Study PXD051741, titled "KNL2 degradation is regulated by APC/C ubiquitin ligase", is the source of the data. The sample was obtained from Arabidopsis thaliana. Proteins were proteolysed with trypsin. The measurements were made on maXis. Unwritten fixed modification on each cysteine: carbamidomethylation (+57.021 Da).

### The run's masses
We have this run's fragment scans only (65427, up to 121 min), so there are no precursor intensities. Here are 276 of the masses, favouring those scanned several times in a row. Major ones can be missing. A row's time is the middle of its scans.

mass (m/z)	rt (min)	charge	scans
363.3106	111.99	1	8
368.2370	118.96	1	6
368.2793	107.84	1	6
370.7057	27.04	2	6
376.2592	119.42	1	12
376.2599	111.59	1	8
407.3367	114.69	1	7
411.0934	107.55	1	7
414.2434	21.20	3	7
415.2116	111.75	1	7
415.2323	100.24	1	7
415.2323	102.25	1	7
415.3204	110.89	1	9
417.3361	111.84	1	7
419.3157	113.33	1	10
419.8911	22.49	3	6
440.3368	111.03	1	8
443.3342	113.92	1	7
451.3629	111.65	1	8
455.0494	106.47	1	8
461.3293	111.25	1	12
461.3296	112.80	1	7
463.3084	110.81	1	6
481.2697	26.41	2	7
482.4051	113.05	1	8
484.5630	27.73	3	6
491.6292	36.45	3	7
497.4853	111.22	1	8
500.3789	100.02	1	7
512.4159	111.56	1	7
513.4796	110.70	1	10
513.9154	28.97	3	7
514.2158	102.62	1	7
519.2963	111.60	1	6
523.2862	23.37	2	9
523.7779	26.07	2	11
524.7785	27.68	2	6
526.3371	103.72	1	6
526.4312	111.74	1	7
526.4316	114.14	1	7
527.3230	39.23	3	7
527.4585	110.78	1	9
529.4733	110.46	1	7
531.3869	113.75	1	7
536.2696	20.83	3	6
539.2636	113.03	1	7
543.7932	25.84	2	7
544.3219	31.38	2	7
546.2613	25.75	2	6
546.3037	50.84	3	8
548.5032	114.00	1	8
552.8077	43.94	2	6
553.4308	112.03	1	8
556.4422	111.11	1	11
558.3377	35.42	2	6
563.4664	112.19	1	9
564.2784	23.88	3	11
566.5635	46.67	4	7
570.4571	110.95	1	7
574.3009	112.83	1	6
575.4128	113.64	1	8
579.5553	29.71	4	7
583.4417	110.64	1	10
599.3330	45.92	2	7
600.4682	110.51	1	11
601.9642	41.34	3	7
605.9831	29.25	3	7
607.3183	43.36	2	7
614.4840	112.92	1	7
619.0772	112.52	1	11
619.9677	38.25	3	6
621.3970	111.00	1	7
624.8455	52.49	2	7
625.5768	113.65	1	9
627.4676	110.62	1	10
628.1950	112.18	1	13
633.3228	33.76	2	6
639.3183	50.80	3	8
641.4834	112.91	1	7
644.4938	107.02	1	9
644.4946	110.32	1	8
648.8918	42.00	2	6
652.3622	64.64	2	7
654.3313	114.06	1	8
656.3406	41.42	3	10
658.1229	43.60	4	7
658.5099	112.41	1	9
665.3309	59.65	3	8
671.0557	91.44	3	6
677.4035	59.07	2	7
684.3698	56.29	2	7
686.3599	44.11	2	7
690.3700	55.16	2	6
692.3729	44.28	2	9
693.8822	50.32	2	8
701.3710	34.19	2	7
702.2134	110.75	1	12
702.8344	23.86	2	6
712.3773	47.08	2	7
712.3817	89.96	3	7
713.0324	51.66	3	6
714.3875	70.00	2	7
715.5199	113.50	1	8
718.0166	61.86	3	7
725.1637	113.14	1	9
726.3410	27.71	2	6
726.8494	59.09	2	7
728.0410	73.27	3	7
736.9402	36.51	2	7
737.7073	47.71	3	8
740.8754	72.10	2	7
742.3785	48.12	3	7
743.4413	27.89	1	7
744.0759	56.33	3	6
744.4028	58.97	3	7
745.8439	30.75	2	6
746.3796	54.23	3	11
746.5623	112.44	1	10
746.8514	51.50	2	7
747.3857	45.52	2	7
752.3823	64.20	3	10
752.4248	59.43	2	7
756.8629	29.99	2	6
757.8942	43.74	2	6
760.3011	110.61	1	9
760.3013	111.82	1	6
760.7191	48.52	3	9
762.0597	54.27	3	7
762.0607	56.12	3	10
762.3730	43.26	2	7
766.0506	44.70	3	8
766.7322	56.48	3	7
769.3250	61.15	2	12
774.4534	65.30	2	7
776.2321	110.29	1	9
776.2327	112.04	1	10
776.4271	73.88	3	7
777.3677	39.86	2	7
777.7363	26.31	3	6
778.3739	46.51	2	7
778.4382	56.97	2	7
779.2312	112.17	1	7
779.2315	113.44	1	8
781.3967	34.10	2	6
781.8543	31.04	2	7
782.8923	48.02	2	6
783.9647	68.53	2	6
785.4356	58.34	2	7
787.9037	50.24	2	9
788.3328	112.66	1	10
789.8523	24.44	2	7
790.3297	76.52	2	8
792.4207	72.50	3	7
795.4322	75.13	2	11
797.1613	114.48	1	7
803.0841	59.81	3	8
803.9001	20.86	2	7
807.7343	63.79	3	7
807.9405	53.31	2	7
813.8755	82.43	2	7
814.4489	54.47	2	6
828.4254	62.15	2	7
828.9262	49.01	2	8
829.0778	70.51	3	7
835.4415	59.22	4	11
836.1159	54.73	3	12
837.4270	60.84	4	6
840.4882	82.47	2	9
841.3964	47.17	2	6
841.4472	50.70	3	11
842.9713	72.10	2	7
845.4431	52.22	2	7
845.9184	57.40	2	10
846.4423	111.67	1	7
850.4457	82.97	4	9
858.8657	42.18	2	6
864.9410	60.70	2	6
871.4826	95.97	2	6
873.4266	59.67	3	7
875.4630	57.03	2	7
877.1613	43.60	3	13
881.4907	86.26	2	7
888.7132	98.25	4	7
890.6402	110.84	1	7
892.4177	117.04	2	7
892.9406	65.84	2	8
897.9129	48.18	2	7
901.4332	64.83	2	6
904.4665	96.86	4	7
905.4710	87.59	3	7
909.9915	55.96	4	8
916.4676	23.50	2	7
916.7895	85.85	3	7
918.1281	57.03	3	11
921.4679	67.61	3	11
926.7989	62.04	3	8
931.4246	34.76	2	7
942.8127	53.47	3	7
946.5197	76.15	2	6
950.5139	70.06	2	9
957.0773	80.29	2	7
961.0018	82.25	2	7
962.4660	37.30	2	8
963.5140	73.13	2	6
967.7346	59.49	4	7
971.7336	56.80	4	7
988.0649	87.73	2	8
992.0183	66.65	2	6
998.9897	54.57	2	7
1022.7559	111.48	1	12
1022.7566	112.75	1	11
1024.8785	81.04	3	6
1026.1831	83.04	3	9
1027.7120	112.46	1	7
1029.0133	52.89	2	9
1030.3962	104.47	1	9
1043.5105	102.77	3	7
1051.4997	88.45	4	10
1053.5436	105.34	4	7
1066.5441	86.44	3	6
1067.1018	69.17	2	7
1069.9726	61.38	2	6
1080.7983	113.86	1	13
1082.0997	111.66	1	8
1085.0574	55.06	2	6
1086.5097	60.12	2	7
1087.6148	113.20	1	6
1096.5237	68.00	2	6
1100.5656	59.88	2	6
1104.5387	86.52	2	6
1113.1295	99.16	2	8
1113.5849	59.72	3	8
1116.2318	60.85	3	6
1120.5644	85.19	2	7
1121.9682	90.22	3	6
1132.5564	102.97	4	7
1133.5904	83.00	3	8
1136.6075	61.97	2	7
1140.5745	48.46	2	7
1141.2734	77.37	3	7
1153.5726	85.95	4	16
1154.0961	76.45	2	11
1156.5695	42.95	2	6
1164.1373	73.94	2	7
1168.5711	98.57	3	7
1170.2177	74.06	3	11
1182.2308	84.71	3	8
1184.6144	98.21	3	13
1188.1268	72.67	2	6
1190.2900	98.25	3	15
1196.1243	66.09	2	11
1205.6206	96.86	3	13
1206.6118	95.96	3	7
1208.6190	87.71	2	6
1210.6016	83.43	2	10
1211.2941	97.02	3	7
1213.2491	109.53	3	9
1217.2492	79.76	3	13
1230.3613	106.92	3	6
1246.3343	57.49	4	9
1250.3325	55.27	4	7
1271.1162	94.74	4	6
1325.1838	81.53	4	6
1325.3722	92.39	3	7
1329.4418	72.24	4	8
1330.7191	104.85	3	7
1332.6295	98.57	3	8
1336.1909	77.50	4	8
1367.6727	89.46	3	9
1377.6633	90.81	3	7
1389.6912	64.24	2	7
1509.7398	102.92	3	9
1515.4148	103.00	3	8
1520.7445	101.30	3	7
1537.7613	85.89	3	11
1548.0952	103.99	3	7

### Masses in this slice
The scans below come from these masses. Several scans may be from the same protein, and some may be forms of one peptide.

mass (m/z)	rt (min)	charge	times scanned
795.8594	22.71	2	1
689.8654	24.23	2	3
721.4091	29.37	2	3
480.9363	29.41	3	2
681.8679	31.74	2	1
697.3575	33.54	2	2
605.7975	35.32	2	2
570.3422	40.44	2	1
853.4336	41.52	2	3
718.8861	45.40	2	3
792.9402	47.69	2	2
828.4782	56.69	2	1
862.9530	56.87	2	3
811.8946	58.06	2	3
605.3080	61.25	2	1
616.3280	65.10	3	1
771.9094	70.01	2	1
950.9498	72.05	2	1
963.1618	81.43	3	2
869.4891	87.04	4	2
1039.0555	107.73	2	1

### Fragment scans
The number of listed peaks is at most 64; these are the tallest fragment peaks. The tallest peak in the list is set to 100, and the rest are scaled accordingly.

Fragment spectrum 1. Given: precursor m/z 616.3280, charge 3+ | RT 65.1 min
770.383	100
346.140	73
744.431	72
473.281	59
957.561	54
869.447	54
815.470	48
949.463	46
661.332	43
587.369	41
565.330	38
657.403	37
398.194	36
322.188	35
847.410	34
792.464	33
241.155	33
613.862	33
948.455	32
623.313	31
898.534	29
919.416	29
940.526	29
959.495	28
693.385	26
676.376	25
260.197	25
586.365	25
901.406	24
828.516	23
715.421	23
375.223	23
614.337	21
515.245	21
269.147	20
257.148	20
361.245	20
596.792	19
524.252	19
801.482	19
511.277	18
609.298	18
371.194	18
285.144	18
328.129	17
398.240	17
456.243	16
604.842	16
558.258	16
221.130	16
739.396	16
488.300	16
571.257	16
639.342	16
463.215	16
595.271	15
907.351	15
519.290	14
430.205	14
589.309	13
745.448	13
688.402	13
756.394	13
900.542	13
Best candidate: TGEQVAFEGIASAIIQGR
How sure: 90%
Protein: Protein PLASTID MOVEMENT IMPAIRED 1 (PMI1, Q9C8E6)
Identified fragments:
* 473.281 = y4
* 515.245 = b5
* 586.365 = y5
* 657.403 = y6
* 744.431 = y7
* 815.470 = y8
* 901.406 = b9-H2O
* 919.416 = b9

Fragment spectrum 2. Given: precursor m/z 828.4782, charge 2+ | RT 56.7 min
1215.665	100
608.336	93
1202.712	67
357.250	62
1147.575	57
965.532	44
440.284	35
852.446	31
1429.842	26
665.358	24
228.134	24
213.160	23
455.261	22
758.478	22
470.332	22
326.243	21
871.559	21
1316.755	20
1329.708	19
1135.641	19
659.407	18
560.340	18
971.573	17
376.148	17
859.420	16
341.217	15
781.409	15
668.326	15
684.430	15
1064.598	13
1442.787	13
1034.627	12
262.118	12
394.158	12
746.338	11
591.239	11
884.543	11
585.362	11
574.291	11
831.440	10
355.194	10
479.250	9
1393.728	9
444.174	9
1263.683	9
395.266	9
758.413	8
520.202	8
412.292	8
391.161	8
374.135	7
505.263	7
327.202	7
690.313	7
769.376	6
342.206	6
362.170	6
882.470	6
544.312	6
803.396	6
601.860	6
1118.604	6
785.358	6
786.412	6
Best candidate: no confident match
Some peaks fit a peptide that may have been co-isolated: FNEEAVLALYSGDVK, charge 2, m/z 827.92; its peaks: b2 262.118, b3 391.161, y5 505.263, b4 520.202, b5 591.239, y6 668.326, b6 690.313, y7 781.409, b7 803.396, y8 852.446, y9 965.532, y10 1064.598, y11 1135.641, y13 1393.728

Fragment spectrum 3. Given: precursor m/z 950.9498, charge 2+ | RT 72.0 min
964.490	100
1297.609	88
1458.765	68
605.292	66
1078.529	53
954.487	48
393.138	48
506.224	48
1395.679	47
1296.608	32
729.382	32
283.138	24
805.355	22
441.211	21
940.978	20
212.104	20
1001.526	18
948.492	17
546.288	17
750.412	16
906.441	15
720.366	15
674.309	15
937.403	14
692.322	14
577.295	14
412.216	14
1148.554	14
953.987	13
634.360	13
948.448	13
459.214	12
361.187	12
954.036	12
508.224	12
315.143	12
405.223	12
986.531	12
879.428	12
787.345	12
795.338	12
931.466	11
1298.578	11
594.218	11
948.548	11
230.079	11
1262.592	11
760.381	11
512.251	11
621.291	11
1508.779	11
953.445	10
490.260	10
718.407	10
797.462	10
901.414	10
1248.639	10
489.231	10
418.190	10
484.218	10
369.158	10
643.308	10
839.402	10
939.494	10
Best candidate: DGGYLVSMNPFDTVVMR
How sure: 99%
Protein: Protein PLASTID MOVEMENT IMPAIRED 1 (PMI1, Q9C8E6)
Identified fragments:
* 230.079 = b3
* 393.138 = b4
* 405.223 = y3
* 506.224 = b5
* 577.295 = a6
* 605.292 = b6
* 674.309 = b7-H2O
* 692.322 = b7
* 720.366 = y6
* 805.355 = b8-H2O
* 937.403 = b9
* 964.490 = y8
* 1078.529 = y9
* 1296.608 = y11
* 1395.679 = y12
* 1508.779 = y13

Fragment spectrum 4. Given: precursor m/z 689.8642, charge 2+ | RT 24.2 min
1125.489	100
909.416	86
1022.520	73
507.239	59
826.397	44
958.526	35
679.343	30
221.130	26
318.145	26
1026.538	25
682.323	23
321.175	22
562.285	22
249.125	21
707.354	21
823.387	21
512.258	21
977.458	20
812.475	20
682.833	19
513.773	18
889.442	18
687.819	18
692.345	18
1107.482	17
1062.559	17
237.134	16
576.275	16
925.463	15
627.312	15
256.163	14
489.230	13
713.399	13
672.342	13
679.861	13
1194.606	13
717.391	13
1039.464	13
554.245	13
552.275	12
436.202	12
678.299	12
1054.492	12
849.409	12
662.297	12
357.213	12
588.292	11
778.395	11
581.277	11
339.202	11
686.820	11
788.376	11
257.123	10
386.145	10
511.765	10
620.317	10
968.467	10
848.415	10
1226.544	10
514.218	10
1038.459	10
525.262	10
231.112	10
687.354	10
Best candidate: LAATPVSTAM[Oxidation]TTAK
How sure: 90%
Protein: Retinoblastoma-related protein 1 (RBR1, Q9LKZ3)
Identified fragments:
* 256.163 = b3
* 339.202 = b4-H2O
* 357.213 = b4
* 511.765 = y10(2+)
* 562.285 = y11(2+)
* 826.397 = y8
* 925.463 = y9
* 958.526 = y10-CH4SO
* 1022.520 = y10
* 1194.606 = y12

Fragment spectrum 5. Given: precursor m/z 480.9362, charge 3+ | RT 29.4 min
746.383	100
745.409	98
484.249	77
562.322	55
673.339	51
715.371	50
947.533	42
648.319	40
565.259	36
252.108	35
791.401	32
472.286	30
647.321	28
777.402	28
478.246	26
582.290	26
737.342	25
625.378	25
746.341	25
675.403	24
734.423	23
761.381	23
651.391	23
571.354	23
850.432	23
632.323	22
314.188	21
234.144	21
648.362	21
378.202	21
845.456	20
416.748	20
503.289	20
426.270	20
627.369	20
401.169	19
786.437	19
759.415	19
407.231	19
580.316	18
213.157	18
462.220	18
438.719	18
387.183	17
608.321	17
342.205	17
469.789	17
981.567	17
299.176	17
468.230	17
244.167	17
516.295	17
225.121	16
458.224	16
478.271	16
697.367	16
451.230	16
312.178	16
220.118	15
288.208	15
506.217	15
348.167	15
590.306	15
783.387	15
Best candidate: VSAVHNVYVSPLR
How sure: 90%
Protein: Retinoblastoma-related protein 1 (RBR1, Q9LKZ3)
Identified fragments:
* 288.208 = y2
* 472.286 = y4
* 571.354 = y5
* 590.306 = b6-H2O
* 608.321 = b6
* 734.423 = y6
* 947.533 = y8

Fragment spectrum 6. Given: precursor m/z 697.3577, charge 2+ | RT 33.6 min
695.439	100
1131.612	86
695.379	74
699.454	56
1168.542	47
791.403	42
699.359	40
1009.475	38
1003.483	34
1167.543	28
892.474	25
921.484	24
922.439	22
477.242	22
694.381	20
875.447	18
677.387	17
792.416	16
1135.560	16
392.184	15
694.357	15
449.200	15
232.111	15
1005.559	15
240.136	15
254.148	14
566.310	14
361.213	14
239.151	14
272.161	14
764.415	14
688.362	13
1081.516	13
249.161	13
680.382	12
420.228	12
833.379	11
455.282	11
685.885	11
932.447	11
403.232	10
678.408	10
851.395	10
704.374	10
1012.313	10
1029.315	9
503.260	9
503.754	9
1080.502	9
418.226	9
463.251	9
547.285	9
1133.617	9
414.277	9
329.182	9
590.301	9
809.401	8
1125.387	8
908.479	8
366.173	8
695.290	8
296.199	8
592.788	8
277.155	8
Best candidate: ILSASMSNIGSGTR
How sure: 99%
Protein: Retinoblastoma-related protein 1 (RBR1, Q9LKZ3)
Identified fragments:
* 296.199 = b3-H2O
* 477.242 = y5
* 688.362 = prec-H2O(2+)
* 704.374 = y7
* 791.403 = y8
* 922.439 = y9
* 1009.475 = y10
* 1080.502 = y11
* 1167.543 = y12

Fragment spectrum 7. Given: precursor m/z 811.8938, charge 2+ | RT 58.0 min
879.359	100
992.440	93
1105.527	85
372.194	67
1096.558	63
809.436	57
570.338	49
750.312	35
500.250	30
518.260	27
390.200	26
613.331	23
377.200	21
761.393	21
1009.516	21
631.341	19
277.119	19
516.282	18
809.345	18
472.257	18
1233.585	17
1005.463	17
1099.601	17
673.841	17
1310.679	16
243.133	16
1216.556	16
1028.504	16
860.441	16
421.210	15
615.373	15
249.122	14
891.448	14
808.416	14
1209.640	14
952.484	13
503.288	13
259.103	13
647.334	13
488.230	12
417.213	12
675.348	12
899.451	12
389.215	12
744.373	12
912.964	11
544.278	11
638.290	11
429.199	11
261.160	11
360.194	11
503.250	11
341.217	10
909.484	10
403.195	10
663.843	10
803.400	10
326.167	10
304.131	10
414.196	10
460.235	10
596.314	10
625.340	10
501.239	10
Best candidate: EFLQLLEDEETEK
How sure: 99%
Protein: Protein PLASTID MOVEMENT IMPAIRED 1 (PMI1, Q9C8E6)
Identified fragments:
* 243.133 = int(LE)
* 249.122 = a2
* 259.103 = b2-H2O
* 261.160 = int(FL)
* 277.119 = b2
* 372.194 = b3-H2O
* 377.200 = y3
* 389.215 = int(FLQ)
* 390.200 = b3
* 488.230 = y4-H2O
* 500.250 = b4-H2O
* 501.239 = b4-NH3
* 518.260 = b4
* 613.331 = b5-H2O
* 631.341 = b5
* 673.841 = y11(2+)
* 750.312 = y6
* 879.359 = y7
* 992.440 = y8
* 1105.527 = y9
* 1216.556 = y10-NH3
* 1233.585 = y10

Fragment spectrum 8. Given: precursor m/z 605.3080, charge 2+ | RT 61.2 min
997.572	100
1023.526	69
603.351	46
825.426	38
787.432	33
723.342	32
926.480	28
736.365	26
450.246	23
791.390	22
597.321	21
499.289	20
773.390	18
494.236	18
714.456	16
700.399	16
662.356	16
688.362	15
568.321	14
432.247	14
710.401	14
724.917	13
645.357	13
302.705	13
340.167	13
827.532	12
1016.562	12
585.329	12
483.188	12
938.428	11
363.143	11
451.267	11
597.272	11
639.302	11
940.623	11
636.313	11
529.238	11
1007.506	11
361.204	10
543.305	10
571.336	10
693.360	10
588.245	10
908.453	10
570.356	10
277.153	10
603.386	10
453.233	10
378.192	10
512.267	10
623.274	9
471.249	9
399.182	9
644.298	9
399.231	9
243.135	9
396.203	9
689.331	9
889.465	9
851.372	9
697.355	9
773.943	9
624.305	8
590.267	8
Best candidate: WPTDLFFQR
How sure: 99%
Protein: Ubiquinol oxidase 1a, mitochondrial (AOX1A, Q39219) (or a close relative)
Identified fragments:
* 450.246 = y3
* 512.267 = y8(2+)
* 597.321 = y4
* 710.401 = y5
* 825.426 = y6
* 926.480 = y7
* 1023.526 = y8

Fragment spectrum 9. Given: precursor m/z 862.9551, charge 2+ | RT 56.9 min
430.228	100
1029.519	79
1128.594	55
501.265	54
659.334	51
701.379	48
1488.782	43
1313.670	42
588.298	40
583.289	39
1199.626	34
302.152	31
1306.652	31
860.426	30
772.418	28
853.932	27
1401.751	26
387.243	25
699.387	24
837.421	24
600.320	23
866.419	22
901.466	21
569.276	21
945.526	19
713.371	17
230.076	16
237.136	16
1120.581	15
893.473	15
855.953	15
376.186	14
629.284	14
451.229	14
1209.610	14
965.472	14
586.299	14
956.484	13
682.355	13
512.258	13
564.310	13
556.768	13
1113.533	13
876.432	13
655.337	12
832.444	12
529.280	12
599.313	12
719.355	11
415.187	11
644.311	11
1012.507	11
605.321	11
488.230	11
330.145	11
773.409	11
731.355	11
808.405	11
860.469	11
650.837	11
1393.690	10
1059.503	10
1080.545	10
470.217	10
Best candidate: HVVDLSELIQESVEK
How sure: 90%
Protein: Protein PLASTID MOVEMENT IMPAIRED 1 (PMI1, Q9C8E6)
Identified fragments:
* 237.136 = b2
* 451.229 = b4
* 529.280 = y9-NH3(2+)
* 564.310 = b5
* 719.355 = y6
* 832.444 = y7
* 893.473 = b8
* 945.526 = y8
* 1488.782 = y13

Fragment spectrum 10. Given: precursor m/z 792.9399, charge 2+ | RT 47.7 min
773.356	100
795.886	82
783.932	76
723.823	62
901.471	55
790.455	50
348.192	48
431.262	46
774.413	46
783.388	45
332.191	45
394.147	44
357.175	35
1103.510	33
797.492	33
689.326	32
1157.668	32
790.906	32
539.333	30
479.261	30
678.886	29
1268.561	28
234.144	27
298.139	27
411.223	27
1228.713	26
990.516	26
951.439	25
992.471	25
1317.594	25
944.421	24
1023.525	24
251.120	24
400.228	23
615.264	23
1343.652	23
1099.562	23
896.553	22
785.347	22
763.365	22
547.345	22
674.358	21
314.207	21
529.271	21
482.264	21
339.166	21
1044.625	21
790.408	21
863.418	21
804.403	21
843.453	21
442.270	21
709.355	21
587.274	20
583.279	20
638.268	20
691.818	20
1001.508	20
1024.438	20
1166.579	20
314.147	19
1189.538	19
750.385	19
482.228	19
Best candidate: EVQANFVHLSLLSK
How sure: 99%
Protein: Retinoblastoma-related protein 1 (RBR1, Q9LKZ3)
Identified fragments:
* 234.144 = y2
* 339.166 = b3-H2O
* 357.175 = b3
* 547.345 = y5
* 678.886 = y12(2+)
* 689.326 = b6
* 783.932 = prec-H2O(2+)
* 797.492 = y7
* 896.553 = y8
* 1157.668 = y10
* 1228.713 = y11

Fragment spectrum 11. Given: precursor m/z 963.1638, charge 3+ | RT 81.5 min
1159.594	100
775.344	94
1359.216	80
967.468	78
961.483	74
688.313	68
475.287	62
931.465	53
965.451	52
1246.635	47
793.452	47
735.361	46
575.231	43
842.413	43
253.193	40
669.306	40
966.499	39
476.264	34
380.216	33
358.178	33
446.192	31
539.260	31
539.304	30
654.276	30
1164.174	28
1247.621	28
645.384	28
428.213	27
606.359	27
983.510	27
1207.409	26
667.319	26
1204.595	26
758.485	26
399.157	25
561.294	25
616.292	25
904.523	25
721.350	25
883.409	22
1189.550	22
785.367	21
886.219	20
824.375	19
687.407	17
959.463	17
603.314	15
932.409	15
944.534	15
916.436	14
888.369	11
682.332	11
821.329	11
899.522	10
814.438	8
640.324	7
Best candidate: IM[Oxidation]TGIWNVEENPLTSAEEVLAVSLQK
How sure: 60%
Protein: Protein PLASTID MOVEMENT IMPAIRED 1 (PMI1, Q9C8E6), if the peptide is right
Identified fragments:
* 475.287 = y4
* 645.384 = y6
* 758.485 = y7
* 931.465 = b8
* 1189.550 = b10

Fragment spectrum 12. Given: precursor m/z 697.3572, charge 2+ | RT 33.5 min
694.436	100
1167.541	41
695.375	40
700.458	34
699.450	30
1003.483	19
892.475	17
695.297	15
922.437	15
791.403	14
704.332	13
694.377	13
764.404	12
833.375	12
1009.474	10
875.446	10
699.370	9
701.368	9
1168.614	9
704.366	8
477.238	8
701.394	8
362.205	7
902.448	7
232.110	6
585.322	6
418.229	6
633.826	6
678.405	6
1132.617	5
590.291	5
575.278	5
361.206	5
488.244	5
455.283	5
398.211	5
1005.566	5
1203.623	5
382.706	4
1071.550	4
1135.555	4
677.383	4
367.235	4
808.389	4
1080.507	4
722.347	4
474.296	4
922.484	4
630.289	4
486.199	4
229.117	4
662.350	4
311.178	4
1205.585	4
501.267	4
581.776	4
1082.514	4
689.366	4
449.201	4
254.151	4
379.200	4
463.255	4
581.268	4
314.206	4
The same precursor as scan 6 and at about the same time. Recurring here: that scan's y5, y7, y8, y9, y10, y11 and y12.
Best candidate: ILSASMSNIGSGTR
How sure: 99%
Protein: Retinoblastoma-related protein 1 (RBR1, Q9LKZ3)
Identified fragments:
* 314.206 = b3
* 367.235 = b4-H2O
* 477.238 = y5
* 704.366 = y7
* 791.403 = y8
* 922.437 = y9
* 1009.474 = y10
* 1080.507 = y11
* 1167.541 = y12

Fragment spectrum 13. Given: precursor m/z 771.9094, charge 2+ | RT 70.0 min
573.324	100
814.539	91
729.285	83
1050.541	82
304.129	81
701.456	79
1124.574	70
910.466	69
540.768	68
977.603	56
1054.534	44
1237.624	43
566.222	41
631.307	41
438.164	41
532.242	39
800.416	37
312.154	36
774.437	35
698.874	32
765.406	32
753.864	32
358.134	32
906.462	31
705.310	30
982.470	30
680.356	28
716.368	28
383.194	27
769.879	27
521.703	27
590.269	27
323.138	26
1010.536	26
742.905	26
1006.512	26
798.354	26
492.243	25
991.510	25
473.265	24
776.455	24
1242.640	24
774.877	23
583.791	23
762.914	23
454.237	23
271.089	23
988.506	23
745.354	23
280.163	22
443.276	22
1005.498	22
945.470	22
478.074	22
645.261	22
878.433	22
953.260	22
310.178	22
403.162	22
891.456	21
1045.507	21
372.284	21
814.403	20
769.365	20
Best candidate: [Gln->pyro-Glu]-QPNDQYLTNLLLK
How sure: 90%
Protein: Protein argonaute 4 (AGO4, Q9ZVD5)
Identified fragments:
* 323.138 = b3
* 438.164 = b4
* 566.222 = b5
* 701.456 = y6
* 729.285 = b6
* 762.914 = prec-H2O(2+)
* 814.539 = y7
* 977.603 = y8

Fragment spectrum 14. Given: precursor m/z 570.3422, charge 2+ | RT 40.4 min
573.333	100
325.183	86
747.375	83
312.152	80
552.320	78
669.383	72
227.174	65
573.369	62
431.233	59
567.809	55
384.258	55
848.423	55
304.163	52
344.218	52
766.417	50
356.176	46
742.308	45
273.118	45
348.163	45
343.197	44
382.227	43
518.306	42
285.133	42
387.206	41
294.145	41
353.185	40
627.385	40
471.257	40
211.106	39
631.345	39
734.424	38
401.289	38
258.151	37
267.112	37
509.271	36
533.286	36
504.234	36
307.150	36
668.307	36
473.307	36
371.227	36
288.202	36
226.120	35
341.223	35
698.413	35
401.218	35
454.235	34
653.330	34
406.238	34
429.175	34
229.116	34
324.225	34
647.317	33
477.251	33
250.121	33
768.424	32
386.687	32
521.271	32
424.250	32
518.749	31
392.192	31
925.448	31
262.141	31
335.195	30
Best candidate: none found

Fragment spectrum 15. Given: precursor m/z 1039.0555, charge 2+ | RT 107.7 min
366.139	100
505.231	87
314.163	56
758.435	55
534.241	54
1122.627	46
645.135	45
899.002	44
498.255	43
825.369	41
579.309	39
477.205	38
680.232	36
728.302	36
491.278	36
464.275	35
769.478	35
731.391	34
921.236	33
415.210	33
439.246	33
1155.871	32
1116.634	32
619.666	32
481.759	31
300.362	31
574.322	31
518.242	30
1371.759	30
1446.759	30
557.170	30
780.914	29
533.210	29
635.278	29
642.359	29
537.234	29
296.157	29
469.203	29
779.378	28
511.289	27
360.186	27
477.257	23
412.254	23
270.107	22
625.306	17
Best candidate: no reliable match

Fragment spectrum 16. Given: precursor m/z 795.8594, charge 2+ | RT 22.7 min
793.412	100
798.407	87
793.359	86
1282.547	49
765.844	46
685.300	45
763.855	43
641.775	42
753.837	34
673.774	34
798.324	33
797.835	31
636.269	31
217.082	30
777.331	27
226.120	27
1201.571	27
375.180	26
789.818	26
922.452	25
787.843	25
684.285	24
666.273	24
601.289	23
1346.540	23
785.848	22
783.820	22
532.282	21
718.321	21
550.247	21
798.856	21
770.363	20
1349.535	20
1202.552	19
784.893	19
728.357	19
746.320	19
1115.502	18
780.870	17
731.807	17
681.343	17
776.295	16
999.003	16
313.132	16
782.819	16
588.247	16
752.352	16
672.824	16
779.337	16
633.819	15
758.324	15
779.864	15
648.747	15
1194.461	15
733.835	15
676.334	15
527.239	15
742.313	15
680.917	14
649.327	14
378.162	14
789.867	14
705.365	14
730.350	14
Best candidate: no peptide assigned

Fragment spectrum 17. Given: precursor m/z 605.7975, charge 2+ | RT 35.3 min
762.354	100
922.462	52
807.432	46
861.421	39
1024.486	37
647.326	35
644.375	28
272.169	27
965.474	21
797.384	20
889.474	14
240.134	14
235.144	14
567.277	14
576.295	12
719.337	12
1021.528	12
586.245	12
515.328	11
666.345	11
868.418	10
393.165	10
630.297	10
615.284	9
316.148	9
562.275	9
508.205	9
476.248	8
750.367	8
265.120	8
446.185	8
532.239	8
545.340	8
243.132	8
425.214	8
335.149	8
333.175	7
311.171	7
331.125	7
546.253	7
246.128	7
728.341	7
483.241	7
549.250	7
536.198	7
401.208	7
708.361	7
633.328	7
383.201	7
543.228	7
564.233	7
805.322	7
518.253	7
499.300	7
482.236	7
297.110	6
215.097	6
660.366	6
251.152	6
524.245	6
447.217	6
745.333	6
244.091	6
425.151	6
Best candidate: SVYVDALQCR
How sure: 99%
Protein: Retinoblastoma-related protein 1 (RBR1, Q9LKZ3)
Identified fragments:
* 335.149 = y2
* 446.185 = y3-NH3
* 546.253 = b5-H2O
* 562.275 = y9(2+)
* 576.295 = y4
* 630.297 = y5-NH3
* 647.326 = y5
* 745.333 = y6-NH3
* 762.354 = y6
* 861.421 = y7
* 1024.486 = y8

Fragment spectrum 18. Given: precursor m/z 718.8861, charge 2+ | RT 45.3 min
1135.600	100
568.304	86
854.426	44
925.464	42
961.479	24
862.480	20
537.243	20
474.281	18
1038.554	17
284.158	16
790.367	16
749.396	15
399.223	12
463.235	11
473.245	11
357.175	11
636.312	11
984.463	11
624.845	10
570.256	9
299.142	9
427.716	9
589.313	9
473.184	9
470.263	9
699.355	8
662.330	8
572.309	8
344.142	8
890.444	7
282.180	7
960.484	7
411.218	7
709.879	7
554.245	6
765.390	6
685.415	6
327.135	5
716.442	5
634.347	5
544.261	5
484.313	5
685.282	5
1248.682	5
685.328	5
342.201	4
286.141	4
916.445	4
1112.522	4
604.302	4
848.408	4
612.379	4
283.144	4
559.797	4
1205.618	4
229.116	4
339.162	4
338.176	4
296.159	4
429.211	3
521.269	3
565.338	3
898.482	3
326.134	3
Best candidate: no peptide assigned
Some peaks fit a peptide that may have been co-isolated: EVDEVLLVGGM[Oxidation]TR, charge 2, m/z 717.37; its peaks: b2 229.116, b4 473.184, y5 537.243, y6 636.312, y7 749.396, y8 862.480, y11 1205.618

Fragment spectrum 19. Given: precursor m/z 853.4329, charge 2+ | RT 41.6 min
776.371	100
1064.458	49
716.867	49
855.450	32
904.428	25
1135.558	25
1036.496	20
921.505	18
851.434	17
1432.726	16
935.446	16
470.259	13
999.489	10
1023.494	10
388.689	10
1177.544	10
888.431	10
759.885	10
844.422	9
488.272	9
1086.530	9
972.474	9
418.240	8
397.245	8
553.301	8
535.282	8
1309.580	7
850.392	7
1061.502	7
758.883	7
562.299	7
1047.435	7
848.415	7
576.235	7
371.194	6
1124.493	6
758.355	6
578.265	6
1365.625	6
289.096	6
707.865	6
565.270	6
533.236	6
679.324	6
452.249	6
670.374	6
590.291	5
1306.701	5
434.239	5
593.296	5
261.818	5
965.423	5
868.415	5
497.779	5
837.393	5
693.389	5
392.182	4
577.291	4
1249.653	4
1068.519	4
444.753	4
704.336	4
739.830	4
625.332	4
Best candidate: SSVPSLVTSADEVSTAR
How sure: 90%
Protein: Protein PLASTID MOVEMENT IMPAIRED 1 (PMI1, Q9C8E6)
Identified fragments:
* 371.194 = b4
* 397.245 = int(VPSL)
* 434.239 = y4
* 553.301 = b6-H2O
* 670.374 = b7
* 707.865 = y14-H2O(2+)
* 716.867 = y14(2+)
* 844.422 = prec-H2O(2+)
* 848.415 = y8
* 935.446 = y9
* 1036.496 = y10
* 1135.558 = y11
* 1432.726 = y14

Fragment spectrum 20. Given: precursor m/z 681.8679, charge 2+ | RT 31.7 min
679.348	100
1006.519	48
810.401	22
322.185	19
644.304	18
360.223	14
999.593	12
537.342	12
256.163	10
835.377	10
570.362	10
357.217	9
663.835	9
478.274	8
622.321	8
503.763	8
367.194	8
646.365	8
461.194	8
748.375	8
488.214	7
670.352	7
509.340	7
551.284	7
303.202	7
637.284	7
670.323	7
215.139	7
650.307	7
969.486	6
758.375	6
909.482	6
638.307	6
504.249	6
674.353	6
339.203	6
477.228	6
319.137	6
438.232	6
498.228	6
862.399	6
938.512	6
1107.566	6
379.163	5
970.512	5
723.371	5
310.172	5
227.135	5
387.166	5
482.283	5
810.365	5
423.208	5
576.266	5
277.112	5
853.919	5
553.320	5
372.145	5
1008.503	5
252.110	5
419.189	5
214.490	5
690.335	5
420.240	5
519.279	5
Relative to scan 4, the neutral mass is about 15.99 Da lighter. Shared peaks include scan 4's b3 and b4. Shifted by that mass, divided by the ion's charge: that scan's y8 to 810.401, y10 to 1006.519, y10(2+) to 503.763.
Best candidate: LAATPVSTAMTTAK
How sure: 99%
Protein: Retinoblastoma-related protein 1 (RBR1, Q9LKZ3)
Identified fragments:
* 256.163 = b3
* 339.203 = b4-H2O
* 357.217 = b4
* 420.240 = y4
* 503.763 = y10(2+)
* 551.284 = y5
* 622.321 = y6
* 723.371 = y7
* 810.401 = y8
* 1006.519 = y10
* 1107.566 = y11

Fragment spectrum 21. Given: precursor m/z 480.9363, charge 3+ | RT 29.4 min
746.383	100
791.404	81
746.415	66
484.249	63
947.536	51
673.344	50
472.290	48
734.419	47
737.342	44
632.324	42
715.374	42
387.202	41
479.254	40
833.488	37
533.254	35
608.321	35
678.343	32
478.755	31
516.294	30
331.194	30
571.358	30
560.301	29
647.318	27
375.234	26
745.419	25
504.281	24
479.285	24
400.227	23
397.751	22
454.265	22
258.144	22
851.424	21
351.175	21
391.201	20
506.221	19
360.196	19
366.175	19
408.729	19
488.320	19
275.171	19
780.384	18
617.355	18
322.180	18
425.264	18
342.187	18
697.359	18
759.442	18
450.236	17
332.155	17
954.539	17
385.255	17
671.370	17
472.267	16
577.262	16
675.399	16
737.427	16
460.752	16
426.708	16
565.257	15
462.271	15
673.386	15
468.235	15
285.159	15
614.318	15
The same precursor as scan 5 and at about the same time. The peaks in common include that scan's b6, y4, y5, y6 and y8.
Best candidate: VSAVHNVYVSPLR
How sure: 99%
Protein: Retinoblastoma-related protein 1 (RBR1, Q9LKZ3)
Identified fragments:
* 258.144 = b3
* 385.255 = y3
* 408.729 = y7-NH3(2+)
* 472.290 = y4
* 571.358 = y5
* 608.321 = b6
* 671.370 = y12(2+)
* 734.419 = y6
* 833.488 = y7
* 947.536 = y8

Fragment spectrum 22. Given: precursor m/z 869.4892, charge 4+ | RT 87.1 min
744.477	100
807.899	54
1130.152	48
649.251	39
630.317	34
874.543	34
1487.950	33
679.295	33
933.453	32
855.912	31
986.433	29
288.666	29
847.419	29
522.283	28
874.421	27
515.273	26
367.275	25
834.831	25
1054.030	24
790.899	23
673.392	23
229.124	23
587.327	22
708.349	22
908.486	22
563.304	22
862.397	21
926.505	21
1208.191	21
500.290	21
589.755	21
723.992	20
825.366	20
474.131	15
Best candidate: IGPDHVDIITFYNEIFIPAVKPLLVELGPVR
How sure: 60%
Protein: Retinoblastoma-related protein 1 (RBR1, Q9LKZ3), if the peptide is right
Identified fragments:
* 522.283 = b10-H2O(2+)
* 744.477 = y14(2+)
* 807.899 = b14(2+)
* 847.419 = b8
* 855.912 = b15-NH3(2+)
* 874.543 = y16(2+)
* 1487.950 = y14

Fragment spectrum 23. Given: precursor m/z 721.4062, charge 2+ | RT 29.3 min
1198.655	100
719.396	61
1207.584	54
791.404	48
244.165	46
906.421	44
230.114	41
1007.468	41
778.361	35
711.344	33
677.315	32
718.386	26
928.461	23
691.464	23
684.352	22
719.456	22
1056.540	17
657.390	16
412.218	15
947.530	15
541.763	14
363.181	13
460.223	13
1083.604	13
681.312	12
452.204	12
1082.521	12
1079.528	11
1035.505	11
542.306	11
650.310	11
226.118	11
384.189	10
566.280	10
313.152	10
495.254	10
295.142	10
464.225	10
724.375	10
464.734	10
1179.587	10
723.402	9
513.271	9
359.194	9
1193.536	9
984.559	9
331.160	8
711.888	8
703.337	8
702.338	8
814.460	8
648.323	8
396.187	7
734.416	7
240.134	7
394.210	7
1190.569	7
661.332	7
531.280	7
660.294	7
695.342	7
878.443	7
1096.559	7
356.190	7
Best candidate: VSAVHNVYVSPLR picked at isotope +1
How sure: 35%
Protein: Retinoblastoma-related protein 1 (RBR1, Q9LKZ3), if the peptide is right
Identified fragments:
* 240.134 = b3-H2O
* 359.194 = y6-NH3(2+)
* 711.888 = prec-H2O(2+)
* 734.416 = y6
* 947.530 = y8
* 1056.540 = b10

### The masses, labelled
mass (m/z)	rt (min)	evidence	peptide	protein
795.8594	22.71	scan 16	unassigned	-
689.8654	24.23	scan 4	LAATPVSTAM[Oxidation]TTAK	RBR1
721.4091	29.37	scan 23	VSAVHNVYVSPLR picked at isotope +1 (only a guess)	RBR1, if the peptide is right
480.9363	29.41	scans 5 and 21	VSAVHNVYVSPLR	RBR1
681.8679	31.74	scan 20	LAATPVSTAMTTAK	RBR1
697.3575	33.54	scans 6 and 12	ILSASMSNIGSGTR	RBR1
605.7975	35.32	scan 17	SVYVDALQCR	RBR1
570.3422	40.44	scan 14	unassigned	-
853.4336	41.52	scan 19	SSVPSLVTSADEVSTAR	PMI1
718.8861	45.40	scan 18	unassigned	-
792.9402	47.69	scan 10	EVQANFVHLSLLSK	RBR1
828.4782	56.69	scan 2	unassigned	-
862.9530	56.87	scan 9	HVVDLSELIQESVEK	PMI1
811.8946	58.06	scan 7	EFLQLLEDEETEK	PMI1
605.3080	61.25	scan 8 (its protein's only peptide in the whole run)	WPTDLFFQR	AOX1A (or a close relative) (rests on one peptide)
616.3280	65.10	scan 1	TGEQVAFEGIASAIIQGR	PMI1
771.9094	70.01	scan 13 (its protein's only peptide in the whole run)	[Gln->pyro-Glu]-QPNDQYLTNLLLK	AGO4 (rests on one peptide)
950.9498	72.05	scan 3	DGGYLVSMNPFDTVVMR	PMI1
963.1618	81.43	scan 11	IM[Oxidation]TGIWNVEENPLTSAEEVLAVSLQK (uncertain)	PMI1, if the peptide is right
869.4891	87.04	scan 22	IGPDHVDIITFYNEIFIPAVKPLLVELGPVR (uncertain)	RBR1, if the peptide is right
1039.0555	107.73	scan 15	unassigned	-

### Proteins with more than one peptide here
- Scans 1, 3, 7, 9 and 19: 5 peptides of Protein PLASTID MOVEMENT IMPAIRED 1 (PMI1, Q9C8E6). These scans cover residues 47-63, 236-250, 477-489, 531-547 and 603-620 of its 843 residues. Scan 11 may belong here too.
- Scans 4, 5, 6, 10, 12, 17, 20 and 21: 5 peptides of Retinoblastoma-related protein 1 (RBR1, Q9LKZ3). These scans cover residues 51-64, 146-159, 403-416, 823-832 and 902-914 of its 1013 residues. Scans 22 and 23 may belong here too.